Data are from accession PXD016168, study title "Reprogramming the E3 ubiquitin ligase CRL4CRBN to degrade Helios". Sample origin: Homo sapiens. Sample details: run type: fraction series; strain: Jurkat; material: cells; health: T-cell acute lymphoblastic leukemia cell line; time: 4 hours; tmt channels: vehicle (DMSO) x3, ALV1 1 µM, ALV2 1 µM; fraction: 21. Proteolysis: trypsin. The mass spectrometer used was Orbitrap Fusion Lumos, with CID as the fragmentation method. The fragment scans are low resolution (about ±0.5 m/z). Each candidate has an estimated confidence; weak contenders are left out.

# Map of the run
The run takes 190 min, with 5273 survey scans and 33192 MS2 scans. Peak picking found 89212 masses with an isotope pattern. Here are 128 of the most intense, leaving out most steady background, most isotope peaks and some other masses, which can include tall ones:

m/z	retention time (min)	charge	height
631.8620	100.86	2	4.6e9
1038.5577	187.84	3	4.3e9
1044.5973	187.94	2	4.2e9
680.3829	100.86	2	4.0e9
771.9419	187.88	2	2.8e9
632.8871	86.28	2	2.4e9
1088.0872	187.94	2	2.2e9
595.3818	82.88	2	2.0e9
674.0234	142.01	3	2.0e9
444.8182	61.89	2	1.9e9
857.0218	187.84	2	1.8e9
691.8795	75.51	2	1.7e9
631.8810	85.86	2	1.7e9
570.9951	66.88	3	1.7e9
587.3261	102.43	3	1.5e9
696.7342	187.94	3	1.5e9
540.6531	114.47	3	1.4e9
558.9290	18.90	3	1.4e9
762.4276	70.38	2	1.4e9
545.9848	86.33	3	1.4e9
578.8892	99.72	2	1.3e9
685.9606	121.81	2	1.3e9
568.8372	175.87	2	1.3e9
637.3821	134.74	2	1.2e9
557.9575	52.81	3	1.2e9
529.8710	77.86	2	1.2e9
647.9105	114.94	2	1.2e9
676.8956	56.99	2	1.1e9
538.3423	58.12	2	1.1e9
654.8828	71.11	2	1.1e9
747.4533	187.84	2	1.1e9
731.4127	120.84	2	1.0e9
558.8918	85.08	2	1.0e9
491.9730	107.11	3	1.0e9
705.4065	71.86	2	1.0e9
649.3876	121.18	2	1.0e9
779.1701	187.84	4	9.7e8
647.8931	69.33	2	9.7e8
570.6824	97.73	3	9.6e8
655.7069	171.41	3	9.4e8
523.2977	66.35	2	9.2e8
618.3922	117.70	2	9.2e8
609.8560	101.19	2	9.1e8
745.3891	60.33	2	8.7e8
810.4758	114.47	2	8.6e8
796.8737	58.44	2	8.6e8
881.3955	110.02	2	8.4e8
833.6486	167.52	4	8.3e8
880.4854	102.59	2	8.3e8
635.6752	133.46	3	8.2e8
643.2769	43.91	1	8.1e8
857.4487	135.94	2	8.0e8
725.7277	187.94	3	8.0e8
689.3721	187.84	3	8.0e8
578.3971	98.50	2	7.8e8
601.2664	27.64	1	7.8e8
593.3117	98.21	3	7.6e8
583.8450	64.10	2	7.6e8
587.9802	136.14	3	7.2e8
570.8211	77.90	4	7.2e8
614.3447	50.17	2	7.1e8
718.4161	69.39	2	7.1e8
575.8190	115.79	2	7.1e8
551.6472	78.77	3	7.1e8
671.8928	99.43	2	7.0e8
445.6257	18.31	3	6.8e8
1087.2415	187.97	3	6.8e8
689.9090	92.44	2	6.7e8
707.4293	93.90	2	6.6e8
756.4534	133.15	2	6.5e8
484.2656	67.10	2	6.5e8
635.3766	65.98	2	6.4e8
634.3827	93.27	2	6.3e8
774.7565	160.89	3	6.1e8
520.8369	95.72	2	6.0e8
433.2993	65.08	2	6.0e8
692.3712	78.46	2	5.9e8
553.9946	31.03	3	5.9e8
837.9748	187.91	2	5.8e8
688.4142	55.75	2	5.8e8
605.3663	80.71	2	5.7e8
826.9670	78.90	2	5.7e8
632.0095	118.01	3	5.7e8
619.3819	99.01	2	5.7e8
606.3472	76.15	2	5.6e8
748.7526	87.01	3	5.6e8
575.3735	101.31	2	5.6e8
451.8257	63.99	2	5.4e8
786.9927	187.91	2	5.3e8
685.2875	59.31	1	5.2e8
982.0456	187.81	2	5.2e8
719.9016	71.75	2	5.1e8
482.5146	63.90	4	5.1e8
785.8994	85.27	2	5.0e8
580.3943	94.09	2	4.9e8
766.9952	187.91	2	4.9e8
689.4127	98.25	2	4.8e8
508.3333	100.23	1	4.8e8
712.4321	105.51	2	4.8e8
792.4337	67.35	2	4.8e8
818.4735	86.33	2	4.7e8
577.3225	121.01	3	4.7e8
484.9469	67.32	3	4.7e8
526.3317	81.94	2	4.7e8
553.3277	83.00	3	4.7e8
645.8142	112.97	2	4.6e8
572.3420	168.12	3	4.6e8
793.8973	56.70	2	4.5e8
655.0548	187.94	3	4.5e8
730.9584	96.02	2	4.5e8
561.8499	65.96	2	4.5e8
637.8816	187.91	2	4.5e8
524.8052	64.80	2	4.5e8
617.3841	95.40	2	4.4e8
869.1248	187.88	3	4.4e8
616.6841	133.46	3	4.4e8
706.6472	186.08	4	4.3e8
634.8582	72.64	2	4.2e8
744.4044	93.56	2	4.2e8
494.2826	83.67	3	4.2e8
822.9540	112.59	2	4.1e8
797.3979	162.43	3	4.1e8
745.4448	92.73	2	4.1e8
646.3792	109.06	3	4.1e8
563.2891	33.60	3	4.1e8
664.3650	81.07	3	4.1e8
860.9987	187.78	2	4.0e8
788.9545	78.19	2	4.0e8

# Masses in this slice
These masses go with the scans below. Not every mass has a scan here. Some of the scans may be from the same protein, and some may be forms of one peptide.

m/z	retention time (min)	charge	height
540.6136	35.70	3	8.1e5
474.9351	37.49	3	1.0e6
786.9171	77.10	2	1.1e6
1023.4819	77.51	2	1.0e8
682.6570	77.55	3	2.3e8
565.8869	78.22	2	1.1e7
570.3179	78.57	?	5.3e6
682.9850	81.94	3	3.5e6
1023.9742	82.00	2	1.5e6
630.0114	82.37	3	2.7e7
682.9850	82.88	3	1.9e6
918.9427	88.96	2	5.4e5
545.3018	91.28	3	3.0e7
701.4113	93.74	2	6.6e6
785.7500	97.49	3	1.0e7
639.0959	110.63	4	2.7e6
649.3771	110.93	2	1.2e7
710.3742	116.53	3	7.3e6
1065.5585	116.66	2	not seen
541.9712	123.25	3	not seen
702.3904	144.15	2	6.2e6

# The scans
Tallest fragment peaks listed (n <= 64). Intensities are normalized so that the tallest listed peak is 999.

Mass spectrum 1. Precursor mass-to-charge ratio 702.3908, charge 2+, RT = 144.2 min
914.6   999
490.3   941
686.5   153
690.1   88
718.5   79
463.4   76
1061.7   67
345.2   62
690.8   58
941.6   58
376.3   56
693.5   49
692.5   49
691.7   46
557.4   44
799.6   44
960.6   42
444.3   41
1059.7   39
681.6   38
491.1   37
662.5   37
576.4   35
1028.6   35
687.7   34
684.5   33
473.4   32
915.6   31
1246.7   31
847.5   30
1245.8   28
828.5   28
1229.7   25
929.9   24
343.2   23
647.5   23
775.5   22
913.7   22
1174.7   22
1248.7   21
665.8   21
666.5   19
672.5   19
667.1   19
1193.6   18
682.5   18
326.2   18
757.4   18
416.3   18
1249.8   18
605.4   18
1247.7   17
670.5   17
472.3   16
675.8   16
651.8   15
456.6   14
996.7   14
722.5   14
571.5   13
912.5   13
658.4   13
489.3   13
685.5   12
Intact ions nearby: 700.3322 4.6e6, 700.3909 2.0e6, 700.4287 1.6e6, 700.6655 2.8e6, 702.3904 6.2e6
What it could be:
1. (tmt)-DVLEIDFPAR (very high)
Protein: E3 ubiquitin-protein ligase FANCL (FANCL, Q9NW38)
Matched peaks: 914.6 b6, 490.3 y4, 686.5 b4, 718.5 y6, 1061.7 b7, 345.2 b1, 693.5 parent-H2O^2, 557.4 b3, 799.6 b5, 960.6 y8, 444.3 b2, 1059.7 y9, 473.4 y4-NH3, 915.6 b6 13C, 847.5 y7, 1229.7 b9, 343.2 y3

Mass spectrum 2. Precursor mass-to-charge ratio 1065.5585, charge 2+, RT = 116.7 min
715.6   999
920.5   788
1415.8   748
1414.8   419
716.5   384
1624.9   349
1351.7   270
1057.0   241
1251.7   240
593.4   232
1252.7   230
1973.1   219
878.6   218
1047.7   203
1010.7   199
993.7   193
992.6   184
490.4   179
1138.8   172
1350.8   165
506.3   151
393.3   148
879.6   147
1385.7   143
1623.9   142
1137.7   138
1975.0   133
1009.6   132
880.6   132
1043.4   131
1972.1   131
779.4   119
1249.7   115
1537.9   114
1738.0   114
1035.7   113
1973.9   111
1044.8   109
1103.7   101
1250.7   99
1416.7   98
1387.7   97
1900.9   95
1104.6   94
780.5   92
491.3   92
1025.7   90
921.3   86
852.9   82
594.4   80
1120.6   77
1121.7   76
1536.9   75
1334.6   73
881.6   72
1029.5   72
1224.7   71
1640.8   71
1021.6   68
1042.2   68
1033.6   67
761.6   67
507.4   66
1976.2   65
What it could be:
1. (tmt)-YISWTEQNYPQGGK(tmt) selected as M+1 (moderate)
2. (tmt)-YISWTEQN(deam)YPQGGK(tmt) (very low)
3. (tmt)-YISWTEQNYPQ(deam)GGK(tmt) (very low)
The 1 Da shift has two readings: isotope or deamidation.
Protein: Mitotic checkpoint serine/threonine-protein kinase BUB1 beta (BUB1B, O60566)
Matched peaks (top candidate): 715.6 y5, 1414.8 b9, 716.5 y5 13C, 1251.7 b8, 593.4 b3, 1252.7 b8 13C, 878.6 y6, 992.6 y7, 490.4 y3, 1350.8 y10, 506.3 b2, 393.3 b1, 879.6 y6 13C, 1623.9 y12, 1137.7 b7, 1009.6 b6, 779.4 b4, 1249.7 y9, 1103.7 y8-NH3, 1250.7 y9 13C, 594.4 b3 13C, 1536.9 y11, 761.6 b4-H2O, 507.4 b2 13C

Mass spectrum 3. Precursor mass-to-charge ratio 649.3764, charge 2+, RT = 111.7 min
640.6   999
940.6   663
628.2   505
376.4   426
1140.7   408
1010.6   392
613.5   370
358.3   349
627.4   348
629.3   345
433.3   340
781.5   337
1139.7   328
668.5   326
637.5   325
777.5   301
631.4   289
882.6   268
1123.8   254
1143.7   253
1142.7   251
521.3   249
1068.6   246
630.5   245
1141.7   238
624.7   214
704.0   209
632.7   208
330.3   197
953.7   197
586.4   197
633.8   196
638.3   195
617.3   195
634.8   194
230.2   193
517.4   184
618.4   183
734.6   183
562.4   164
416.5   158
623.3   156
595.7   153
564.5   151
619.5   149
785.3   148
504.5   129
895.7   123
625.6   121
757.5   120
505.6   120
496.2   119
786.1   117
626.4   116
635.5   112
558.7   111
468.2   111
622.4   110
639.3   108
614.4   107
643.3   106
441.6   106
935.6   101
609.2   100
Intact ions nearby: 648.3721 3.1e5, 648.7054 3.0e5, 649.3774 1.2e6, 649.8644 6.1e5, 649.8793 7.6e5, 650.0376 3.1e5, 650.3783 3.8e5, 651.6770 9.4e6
What it could be:
1. (tmt)-QYFITAGLR (very high)
Protein: WD repeat-containing protein 76 (WDR76, Q9H967)
Matched peaks: 640.6 parent-H2O^2, 940.6 y8, 1010.6 b7, 358.3 b1, 781.5 b4, 668.5 b3, 777.5 y7, 882.6 b5, 1123.8 b8, 521.3 b2, 630.5 y6, 330.3 a1, 953.7 b6, 517.4 y5, 416.5 y4, 935.6 b6-H2O

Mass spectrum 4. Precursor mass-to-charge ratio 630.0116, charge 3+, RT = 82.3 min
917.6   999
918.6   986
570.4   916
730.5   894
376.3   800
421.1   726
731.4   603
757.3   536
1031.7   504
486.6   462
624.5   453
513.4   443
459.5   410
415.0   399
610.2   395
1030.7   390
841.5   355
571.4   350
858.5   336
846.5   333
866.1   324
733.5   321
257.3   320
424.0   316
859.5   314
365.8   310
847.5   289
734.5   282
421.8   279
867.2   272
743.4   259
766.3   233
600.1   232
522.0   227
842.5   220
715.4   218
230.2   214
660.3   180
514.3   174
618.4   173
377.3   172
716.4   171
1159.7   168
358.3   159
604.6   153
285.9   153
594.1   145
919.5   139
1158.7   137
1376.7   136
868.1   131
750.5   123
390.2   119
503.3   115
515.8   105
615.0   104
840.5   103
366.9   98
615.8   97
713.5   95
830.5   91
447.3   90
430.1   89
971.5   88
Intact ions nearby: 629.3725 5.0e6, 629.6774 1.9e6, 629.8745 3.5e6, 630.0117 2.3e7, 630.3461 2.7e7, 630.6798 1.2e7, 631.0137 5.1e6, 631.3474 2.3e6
What it could be:
1. (tmt)-C(cam)LETLAIQC(cam)GHK(tmt) (very high)
Protein: Rho GTPase-activating protein 45 (ARHGAP45, Q92619)
Matched peaks: 917.6 b6, 570.4 y3, 730.5 y4, 376.3 y1, 757.3 b11^2, 486.6 y6^2, 513.4 y2, 459.5 b6^2, 1030.7 b7, 571.4 y3 13C, 858.5 y5, 846.5 b5, 733.5 b4, 257.3 y2^2, 365.8 y4^2, 522.0 y7^2, 715.4 b4-H2O, 660.3 b9^2, 514.3 y2 13C, 377.3 y1 13C, 358.3 y1-H2O, 285.9 y3^2, 1158.7 b8, 390.2 b1, 503.3 b2, 515.8 b7^2, 840.5 y5-H2O, 713.5 y4-NH3, 430.1 y5^2, 971.5 y6

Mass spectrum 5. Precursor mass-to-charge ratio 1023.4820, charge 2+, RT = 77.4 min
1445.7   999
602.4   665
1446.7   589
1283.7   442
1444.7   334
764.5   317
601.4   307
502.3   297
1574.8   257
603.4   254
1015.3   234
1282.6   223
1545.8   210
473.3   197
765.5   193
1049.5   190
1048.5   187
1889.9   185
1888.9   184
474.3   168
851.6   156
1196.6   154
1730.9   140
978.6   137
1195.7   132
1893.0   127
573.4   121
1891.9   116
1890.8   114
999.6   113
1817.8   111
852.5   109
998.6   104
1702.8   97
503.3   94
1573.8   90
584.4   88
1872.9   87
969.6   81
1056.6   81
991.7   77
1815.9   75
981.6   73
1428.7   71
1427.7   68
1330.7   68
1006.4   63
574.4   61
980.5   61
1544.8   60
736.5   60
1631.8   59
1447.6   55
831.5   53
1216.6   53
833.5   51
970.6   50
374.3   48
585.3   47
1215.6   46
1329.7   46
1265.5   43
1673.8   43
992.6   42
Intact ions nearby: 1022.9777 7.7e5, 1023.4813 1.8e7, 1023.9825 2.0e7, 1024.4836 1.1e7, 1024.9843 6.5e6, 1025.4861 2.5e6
What it could be:
1. (tmt)-SGQVYSFGC(cam)NDEGALGR (very high)
Protein: Regulator of chromosome condensation (RCC1, P18754)
Matched peaks: 1445.7 y13, 602.4 y6, 1446.7 y13 13C, 1444.7 b11, 764.5 b5, 601.4 b4, 502.3 b3, 603.4 y6 13C, 1015.3 parent-NH3^2, 1282.6 y12, 1545.8 a12, 473.3 y5, 765.5 b5 13C, 1048.5 y10, 851.6 b6, 1195.7 y11, 573.4 a4, 852.5 b6 13C, 998.6 b7, 503.3 b3 13C, 1573.8 b12, 584.4 b4-NH3 or y6-H2O, 991.7 y9, 981.6 b7-NH3, 1428.7 y13-NH3, 980.5 b7-H2O, 1544.8 y14, 736.5 a5, 831.5 y8, 833.5 b6-H2O, 374.3 b2, 1215.6 b9, 1329.7 b10, 1265.5 y12-NH3, 1673.8 a14, 992.6 y9 13C

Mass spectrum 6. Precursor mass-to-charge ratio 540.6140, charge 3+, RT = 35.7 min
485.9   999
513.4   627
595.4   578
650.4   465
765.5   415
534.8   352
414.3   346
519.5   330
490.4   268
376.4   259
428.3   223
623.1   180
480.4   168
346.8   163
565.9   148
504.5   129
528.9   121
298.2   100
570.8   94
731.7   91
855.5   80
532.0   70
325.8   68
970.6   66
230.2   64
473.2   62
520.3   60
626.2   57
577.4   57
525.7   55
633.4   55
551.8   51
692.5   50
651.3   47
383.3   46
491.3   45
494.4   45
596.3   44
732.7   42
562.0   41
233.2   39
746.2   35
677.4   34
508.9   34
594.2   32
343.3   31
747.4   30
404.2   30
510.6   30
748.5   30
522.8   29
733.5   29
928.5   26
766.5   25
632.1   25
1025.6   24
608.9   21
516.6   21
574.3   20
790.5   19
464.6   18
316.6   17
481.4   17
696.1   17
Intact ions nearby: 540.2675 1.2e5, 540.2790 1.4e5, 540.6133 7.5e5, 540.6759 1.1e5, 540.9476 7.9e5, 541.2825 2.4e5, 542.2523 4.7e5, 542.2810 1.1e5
What it could be:
1. (tmt)-IHDPYDC(cam)NK(tmt) (very high)
Protein: Mitotic checkpoint serine/threonine-protein kinase BUB1 beta (BUB1B, O60566)
Matched peaks: 485.9 b6^2, 513.4 y6^2, 595.4 b3, 650.4 y3, 765.5 y4, 534.8 parent-H2O^3, 490.4 y2, 376.4 y1, 428.3 b5^2, 623.1 b8^2, 480.4 b2, 346.8 b4^2, 565.9 b7^2, 504.5 y6-H2O^2, 298.2 b3^2, 570.8 y7^2, 855.5 b5, 325.8 y3^2, 970.6 b6, 577.4 b3-H2O, 633.4 y3-NH3, 692.5 b4, 651.3 y3 13C, 383.3 y4^2, 491.3 y2 13C, 596.3 b3 13C, 343.3 b1, 928.5 y5, 766.5 y4 13C, 1025.6 y6, 481.4 b2 13C

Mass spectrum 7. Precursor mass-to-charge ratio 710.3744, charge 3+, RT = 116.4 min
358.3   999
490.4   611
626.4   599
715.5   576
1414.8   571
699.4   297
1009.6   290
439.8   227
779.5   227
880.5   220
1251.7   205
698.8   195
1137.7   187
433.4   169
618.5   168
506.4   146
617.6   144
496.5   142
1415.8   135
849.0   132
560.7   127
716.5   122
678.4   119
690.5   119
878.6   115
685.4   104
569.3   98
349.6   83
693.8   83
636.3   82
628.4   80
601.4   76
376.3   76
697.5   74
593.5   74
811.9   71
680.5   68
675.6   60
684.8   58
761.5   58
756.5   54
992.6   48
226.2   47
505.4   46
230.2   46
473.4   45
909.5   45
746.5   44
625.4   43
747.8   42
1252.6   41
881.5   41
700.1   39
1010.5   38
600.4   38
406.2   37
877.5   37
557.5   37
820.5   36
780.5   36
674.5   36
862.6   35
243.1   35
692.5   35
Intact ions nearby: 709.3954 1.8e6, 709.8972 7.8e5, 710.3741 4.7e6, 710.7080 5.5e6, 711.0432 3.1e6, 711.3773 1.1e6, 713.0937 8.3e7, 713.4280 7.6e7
What it could be:
1. (tmt)-YISWTEQNYPQGGK(tmt) (very high)
Protein: Mitotic checkpoint serine/threonine-protein kinase BUB1 beta (BUB1B, O60566)
Matched peaks: 358.3 y1-H2O or y5^2, 490.4 y3, 626.4 b8^2, 715.5 y5, 1414.8 b9, 1009.6 b6, 439.8 y6^2, 779.5 b4, 880.5 b5, 1251.7 b8, 1137.7 b7, 433.4 y2, 618.5 y4, 506.4 b2, 617.6 b8-H2O^2, 1415.8 b9 13C, 849.0 b12^2, 716.5 y5 13C, 878.6 y6, 569.3 b7^2, 601.4 y4-NH3, 376.3 y1, 697.5 y5-H2O, 593.5 b3, 761.5 b4-H2O, 756.5 b10^2, 992.6 y7, 473.4 y3-NH3, 625.4 y9^2, 1252.6 b8 13C, 881.5 b5 13C, 1010.5 b6 13C, 600.4 y4-H2O, 877.5 b13^2, 820.5 b11^2, 780.5 b4 13C, 862.6 b5-H2O

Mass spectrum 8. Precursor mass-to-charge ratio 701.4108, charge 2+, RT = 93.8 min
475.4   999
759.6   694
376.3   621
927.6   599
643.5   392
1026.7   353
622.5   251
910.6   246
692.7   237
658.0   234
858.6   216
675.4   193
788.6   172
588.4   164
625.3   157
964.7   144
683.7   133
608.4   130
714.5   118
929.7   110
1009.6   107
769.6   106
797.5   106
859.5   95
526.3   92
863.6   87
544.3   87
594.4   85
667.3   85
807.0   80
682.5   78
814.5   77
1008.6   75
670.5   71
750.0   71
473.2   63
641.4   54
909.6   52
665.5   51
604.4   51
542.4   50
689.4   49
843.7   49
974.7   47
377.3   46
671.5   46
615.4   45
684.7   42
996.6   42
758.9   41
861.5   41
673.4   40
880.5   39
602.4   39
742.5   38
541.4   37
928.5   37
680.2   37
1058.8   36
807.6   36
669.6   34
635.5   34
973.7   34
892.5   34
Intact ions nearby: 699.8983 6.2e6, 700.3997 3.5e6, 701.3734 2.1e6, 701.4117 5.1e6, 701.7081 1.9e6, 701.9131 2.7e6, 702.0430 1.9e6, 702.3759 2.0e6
What it could be:
1. TLEEAVGNIVK(tmt) (very high)
Protein: Coatomer subunit gamma-1 (COPG1, Q9Y678)
Matched peaks: 475.4 y2, 759.6 y5, 376.3 y1, 927.6 b9, 643.5 b6, 1026.7 b10, 910.6 b9-NH3, 692.7 parent-H2O^2, 858.6 y6, 588.4 y3, 625.3 b6-H2O, 929.7 y7, 1009.6 b10-NH3, 797.5 b8-NH3, 859.5 y6 13C, 526.3 b5-H2O, 544.3 b5, 594.4 y9^2, 682.5 b7-H2O, 814.5 b8, 1008.6 b10-H2O, 473.2 b4, 909.6 b9-H2O, 377.3 y1 13C, 615.4 a6, 742.5 y5-NH3, 928.5 b9 13C, 1058.8 y8

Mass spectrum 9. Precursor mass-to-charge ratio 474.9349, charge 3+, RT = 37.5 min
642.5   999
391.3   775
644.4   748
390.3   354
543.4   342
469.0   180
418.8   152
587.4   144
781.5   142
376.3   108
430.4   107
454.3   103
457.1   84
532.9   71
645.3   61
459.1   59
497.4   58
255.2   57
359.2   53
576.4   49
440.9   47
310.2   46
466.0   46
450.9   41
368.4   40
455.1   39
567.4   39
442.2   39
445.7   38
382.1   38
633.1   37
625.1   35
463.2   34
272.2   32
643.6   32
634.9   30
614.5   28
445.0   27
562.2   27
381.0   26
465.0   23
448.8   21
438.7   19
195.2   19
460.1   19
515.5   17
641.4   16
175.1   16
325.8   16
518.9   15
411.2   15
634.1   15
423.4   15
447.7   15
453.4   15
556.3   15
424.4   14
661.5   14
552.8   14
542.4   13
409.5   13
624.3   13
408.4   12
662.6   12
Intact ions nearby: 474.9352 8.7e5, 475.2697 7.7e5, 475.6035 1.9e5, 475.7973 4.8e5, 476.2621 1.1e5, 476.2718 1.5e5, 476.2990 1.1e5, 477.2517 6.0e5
What it could be:
1. (tmt)-AEIVHGDLSPR (very high)
Protein: Mitotic checkpoint serine/threonine-protein kinase BUB1 beta (BUB1B, O60566)
Matched peaks: 642.5 b4, 391.3 y7^2, 644.4 y6, 390.3 b5^2, 543.4 b3, 469.0 parent-H2O^3, 418.8 b6^2, 587.4 y5, 781.5 y7, 430.4 b2, 454.3 y4-H2O, 532.9 b8^2, 645.3 y6 13C, 497.4 y9^2, 359.2 y3, 576.4 b9^2, 440.9 y8^2, 625.1 b10^2, 272.2 y2, 643.6 b4 13C, 614.5 a4

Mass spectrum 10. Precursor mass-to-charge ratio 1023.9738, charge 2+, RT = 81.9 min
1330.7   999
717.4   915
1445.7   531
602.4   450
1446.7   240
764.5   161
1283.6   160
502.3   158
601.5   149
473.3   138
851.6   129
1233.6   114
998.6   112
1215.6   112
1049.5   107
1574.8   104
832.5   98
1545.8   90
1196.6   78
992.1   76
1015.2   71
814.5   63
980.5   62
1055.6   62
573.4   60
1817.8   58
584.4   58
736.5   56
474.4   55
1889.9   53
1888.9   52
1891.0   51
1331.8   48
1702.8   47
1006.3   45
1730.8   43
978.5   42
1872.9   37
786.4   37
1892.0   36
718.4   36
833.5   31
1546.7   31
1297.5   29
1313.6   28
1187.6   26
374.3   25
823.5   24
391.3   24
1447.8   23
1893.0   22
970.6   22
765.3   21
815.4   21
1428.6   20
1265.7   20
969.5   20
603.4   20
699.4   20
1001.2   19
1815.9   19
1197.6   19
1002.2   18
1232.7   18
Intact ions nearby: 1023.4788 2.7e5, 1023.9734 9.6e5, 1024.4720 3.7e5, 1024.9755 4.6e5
Compared with scan 5, this peptide measures about 0.98 Da heavier. The peaks in common include that scan's b3, b4, b5, b6, b7, b9, y5 and y6.
What it could be:
1. (tmt)-SGQVYSFGC(cam)N(deam)DEGALGR (very high)
Protein: Regulator of chromosome condensation (RCC1, P18754)
Matched peaks: 1330.7 b10, 717.4 y7, 1445.7 b11, 602.4 y6, 1446.7 y13, 764.5 b5, 1283.6 y12, 502.3 b3, 601.5 b4, 473.3 y5, 851.6 b6, 998.6 b7, 1215.6 b9, 1049.5 y10, 1574.8 b12, 832.5 y8, 1545.8 y14, 1196.6 y11, 1015.2 parent-H2O^2, 814.5 y8-H2O, 980.5 b7-H2O, 1055.6 b8, 573.4 a4, 736.5 a5, 1331.8 b10 13C, 1702.8 b14, 1730.8 y16, 1872.9 b16, 718.4 y7 13C, 1313.6 b10-NH3, 1187.6 a9, 374.3 b2, 823.5 a6, 1447.8 y13 13C, 970.6 a7, 765.3 b5 13C, 1265.7 y12-H2O, 603.4 y6 13C, 699.4 y7-H2O, 1815.9 b15

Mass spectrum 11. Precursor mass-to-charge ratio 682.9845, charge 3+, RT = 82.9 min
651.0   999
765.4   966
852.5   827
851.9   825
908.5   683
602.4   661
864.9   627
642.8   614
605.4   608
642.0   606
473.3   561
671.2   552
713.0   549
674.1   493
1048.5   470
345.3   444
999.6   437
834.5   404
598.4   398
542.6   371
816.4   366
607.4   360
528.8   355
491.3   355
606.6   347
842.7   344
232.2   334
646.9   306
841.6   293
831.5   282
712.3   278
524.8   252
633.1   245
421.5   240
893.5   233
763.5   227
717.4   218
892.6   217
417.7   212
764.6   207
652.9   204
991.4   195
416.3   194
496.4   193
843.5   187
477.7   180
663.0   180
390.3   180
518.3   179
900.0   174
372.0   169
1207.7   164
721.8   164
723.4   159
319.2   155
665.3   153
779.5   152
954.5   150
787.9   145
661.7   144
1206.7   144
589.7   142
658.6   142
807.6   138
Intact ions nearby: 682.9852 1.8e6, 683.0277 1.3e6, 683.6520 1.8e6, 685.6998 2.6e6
Against scan 5, the neutral mass is about 0.98 Da heavier. Shared peaks include that scan's y5, y8, y9 and y10.
What it could be:
1. (tmt)-SGQ(deam)VYSFGC(cam)NDEGALGR (high)
Protein: Regulator of chromosome condensation (RCC1, P18754)
Matched peaks: 765.4 b5, 852.5 b6, 851.9 b14^2, 908.5 b15^2, 602.4 y6 or b4, 642.0 y12^2, 473.3 y5, 1048.5 y10, 345.3 y3, 999.6 b7, 834.5 b6-H2O, 598.4 y11^2, 816.4 b13^2, 528.8 b8^2, 232.2 y2, 831.5 y8, 524.8 y10^2, 717.4 y7, 991.4 y9, 416.3 y4, 496.4 y9^2, 723.4 y13^2 or b11^2, 787.9 b12^2, 807.6 b13-H2O^2

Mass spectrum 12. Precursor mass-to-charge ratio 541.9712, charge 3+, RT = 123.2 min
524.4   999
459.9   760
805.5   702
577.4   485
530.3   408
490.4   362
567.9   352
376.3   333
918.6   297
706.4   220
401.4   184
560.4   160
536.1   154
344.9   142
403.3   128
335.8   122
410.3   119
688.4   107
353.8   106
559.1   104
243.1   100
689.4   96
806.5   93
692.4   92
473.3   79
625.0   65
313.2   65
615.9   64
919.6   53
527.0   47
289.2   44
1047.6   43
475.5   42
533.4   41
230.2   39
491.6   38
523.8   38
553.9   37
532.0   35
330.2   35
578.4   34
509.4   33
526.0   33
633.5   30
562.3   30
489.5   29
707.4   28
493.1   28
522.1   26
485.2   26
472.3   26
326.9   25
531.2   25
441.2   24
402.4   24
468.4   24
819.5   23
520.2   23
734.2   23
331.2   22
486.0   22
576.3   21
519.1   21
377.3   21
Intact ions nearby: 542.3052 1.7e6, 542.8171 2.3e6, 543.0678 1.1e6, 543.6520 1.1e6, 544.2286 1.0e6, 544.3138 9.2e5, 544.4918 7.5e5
What it could be:
1. (tmt)-FADEILESNK(tmt) (very high)
Protein: E3 ubiquitin-protein ligase listerin (LTN1, O94822)
Matched peaks: 524.4 b7^2, 459.9 b6^2, 805.5 b5, 577.4 y3, 490.4 y2, 567.9 b8^2, 376.3 y1, 918.6 b6, 706.4 y4, 401.4 y5-H2O^2, 560.4 y3-NH3, 536.1 parent-H2O^3, 403.3 b5^2, 410.3 y5^2, 688.4 y4-H2O, 353.8 y4^2, 559.1 b8-H2O^2, 806.5 b5 13C, 692.4 b4, 473.3 y2-NH3, 919.6 b6 13C, 289.2 y3^2, 1047.6 b7, 578.4 y3 13C, 707.4 y4 13C, 472.3 y2-H2O, 819.5 y5

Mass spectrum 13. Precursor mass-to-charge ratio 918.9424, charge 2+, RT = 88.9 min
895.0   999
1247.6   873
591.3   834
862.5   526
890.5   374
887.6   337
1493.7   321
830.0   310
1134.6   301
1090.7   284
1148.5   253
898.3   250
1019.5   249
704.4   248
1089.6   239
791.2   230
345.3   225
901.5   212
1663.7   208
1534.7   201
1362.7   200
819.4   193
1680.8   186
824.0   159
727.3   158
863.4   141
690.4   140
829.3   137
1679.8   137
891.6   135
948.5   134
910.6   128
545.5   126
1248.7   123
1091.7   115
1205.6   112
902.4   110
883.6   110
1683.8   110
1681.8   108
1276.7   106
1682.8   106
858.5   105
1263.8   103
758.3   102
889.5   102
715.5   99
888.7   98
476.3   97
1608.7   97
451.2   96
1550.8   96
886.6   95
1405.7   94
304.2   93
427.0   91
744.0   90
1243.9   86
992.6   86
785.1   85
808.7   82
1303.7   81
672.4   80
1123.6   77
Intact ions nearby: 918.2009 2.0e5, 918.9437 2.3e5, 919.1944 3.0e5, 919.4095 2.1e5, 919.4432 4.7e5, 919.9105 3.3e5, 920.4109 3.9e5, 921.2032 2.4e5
What it could be: no confident match

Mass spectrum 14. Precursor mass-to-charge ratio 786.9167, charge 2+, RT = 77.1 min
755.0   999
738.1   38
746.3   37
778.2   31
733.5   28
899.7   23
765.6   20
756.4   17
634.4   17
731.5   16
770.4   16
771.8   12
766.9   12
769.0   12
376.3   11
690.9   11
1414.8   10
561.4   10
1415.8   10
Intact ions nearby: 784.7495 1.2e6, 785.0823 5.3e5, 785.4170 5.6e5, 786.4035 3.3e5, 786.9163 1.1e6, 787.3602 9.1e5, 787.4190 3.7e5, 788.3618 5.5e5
What it could be:
1. (tmt)-FGM(ox)NFGGGPSK(tmt) (high)
Protein: GRIP and coiled-coil domain-containing protein 1 (GCC1, Q96CN9)
Matched peaks: 778.2 parent-H2O^2, 899.7 b6, 376.3 y1

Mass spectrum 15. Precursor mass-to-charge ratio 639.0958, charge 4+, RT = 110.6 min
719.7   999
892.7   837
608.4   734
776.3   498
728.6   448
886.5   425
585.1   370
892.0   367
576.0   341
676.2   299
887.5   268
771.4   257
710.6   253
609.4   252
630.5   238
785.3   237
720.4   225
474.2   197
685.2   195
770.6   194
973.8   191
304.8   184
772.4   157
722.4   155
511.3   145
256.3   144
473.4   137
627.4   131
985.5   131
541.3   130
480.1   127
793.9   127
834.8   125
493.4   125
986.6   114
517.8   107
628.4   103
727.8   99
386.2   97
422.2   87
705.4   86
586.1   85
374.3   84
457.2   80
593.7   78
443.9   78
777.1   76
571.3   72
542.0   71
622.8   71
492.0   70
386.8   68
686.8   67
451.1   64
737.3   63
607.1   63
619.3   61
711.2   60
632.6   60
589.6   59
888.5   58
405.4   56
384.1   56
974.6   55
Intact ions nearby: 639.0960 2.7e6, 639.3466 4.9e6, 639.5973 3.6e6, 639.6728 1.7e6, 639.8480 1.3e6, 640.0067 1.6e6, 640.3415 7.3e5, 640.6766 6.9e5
What it could be:
1. (tmt)-PRPTEATVSLSSLVDYPHQAR (very high)
Protein: Rho GTPase-activating protein 45 (ARHGAP45, Q92619)
Matched peaks: 719.7 b12-H2O^2, 608.4 y5, 728.6 b12^2, 886.5 y7, 585.1 b9^2, 892.0 b15^2, 887.5 y7 13C, 771.4 y6, 609.4 y5 13C, 785.3 b13^2, 973.8 b16^2, 304.8 y5^2, 772.4 y6 13C, 511.3 y4, 256.3 y4^2, 985.5 y8, 541.3 b8^2, 834.8 b14^2, 493.4 y8^2 or y4-H2O, 374.3 y3, 593.7 y10^2, 443.9 y7^2, 632.6 b10-H2O^2

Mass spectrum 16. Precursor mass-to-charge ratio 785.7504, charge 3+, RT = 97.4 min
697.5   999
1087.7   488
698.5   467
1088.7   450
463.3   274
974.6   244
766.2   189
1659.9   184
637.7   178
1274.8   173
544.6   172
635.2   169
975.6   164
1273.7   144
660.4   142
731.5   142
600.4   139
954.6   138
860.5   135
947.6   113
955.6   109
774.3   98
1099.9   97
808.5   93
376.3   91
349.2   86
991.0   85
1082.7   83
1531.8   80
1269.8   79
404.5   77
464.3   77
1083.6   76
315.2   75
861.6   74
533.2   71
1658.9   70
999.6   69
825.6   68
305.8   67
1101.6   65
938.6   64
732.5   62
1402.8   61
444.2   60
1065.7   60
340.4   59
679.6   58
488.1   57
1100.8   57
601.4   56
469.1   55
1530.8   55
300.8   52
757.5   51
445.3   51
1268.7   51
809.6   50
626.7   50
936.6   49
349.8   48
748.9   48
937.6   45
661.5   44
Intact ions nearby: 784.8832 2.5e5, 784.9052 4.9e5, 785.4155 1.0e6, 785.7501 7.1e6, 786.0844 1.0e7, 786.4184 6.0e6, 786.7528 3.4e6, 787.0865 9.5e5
What it could be:
1. (tmt)-ETSLAENIWQEQPHSK(tmt) (very high)
Protein: Mitotic checkpoint serine/threonine-protein kinase BUB1 beta (BUB1B, O60566)
Matched peaks: 697.5 y4, 1087.7 b8, 698.5 y4 13C, 463.3 y2, 974.6 b7, 766.2 b11^2, 637.7 b9^2, 544.6 b8^2, 635.2 y8^2, 975.6 b7 13C, 1273.7 b9, 660.4 b4, 731.5 b5, 600.4 y3, 954.6 y6, 860.5 b6, 808.5 y5-NH3, 376.3 y1, 349.2 y4^2, 1082.7 y7, 464.3 y2 13C, 861.6 b6 13C, 1658.9 b12, 825.6 y5, 732.5 b5 13C, 1065.7 y7-NH3, 679.6 y4-H2O, 601.4 y3 13C, 1530.8 b11, 300.8 y3^2, 1268.7 y8, 809.6 y5-NH3 13C, 936.6 y6-H2O, 661.5 b4 13C

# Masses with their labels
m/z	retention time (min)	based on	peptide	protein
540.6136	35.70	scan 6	(tmt)-IHDPYDC(cam)NK(tmt)	BUB1B
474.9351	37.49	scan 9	(tmt)-AEIVHGDLSPR	BUB1B
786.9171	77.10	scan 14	(tmt)-FGM(ox)NFGGGPSK(tmt)	GCC1
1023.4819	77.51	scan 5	(tmt)-SGQVYSFGC(cam)NDEGALGR	RCC1
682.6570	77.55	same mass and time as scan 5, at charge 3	(tmt)-SGQVYSFGC(cam)NDEGALGR	RCC1
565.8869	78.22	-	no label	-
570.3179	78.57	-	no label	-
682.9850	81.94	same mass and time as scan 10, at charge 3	(tmt)-SGQVYSFGC(cam)N(deam)DEGALGR	RCC1
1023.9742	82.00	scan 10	(tmt)-SGQVYSFGC(cam)N(deam)DEGALGR	RCC1
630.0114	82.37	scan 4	(tmt)-C(cam)LETLAIQC(cam)GHK(tmt)	ARHGAP45
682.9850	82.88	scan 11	(tmt)-SGQ(deam)VYSFGC(cam)NDEGALGR	RCC1
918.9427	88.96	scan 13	no label	-
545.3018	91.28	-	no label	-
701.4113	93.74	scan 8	TLEEAVGNIVK(tmt)	COPG1
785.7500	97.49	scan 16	(tmt)-ETSLAENIWQEQPHSK(tmt)	BUB1B
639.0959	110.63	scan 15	(tmt)-PRPTEATVSLSSLVDYPHQAR	ARHGAP45
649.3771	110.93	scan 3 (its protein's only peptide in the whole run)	(tmt)-QYFITAGLR	WDR76 (rests on one peptide)
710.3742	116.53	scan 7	(tmt)-YISWTEQNYPQGGK(tmt)	BUB1B
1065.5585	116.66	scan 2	(tmt)-YISWTEQNYPQGGK(tmt) selected as M+1 (uncertain)	BUB1B
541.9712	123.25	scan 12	(tmt)-FADEILESNK(tmt)	LTN1
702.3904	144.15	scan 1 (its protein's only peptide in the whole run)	(tmt)-DVLEIDFPAR	FANCL (rests on one peptide)

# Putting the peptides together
- Scans 2, 6, 7, 9 and 16: 4 peptides of Mitotic checkpoint serine/threonine-protein kinase BUB1 beta (BUB1B, O60566). These scans cover residues 81-94, 507-522, 876-886 and 894-902 of its 1050 residues.
- Scans 4 and 15: 2 peptides of Rho GTPase-activating protein 45 (ARHGAP45, Q92619). These scans cover residues 739-750 and 941-961 of its 1136 residues.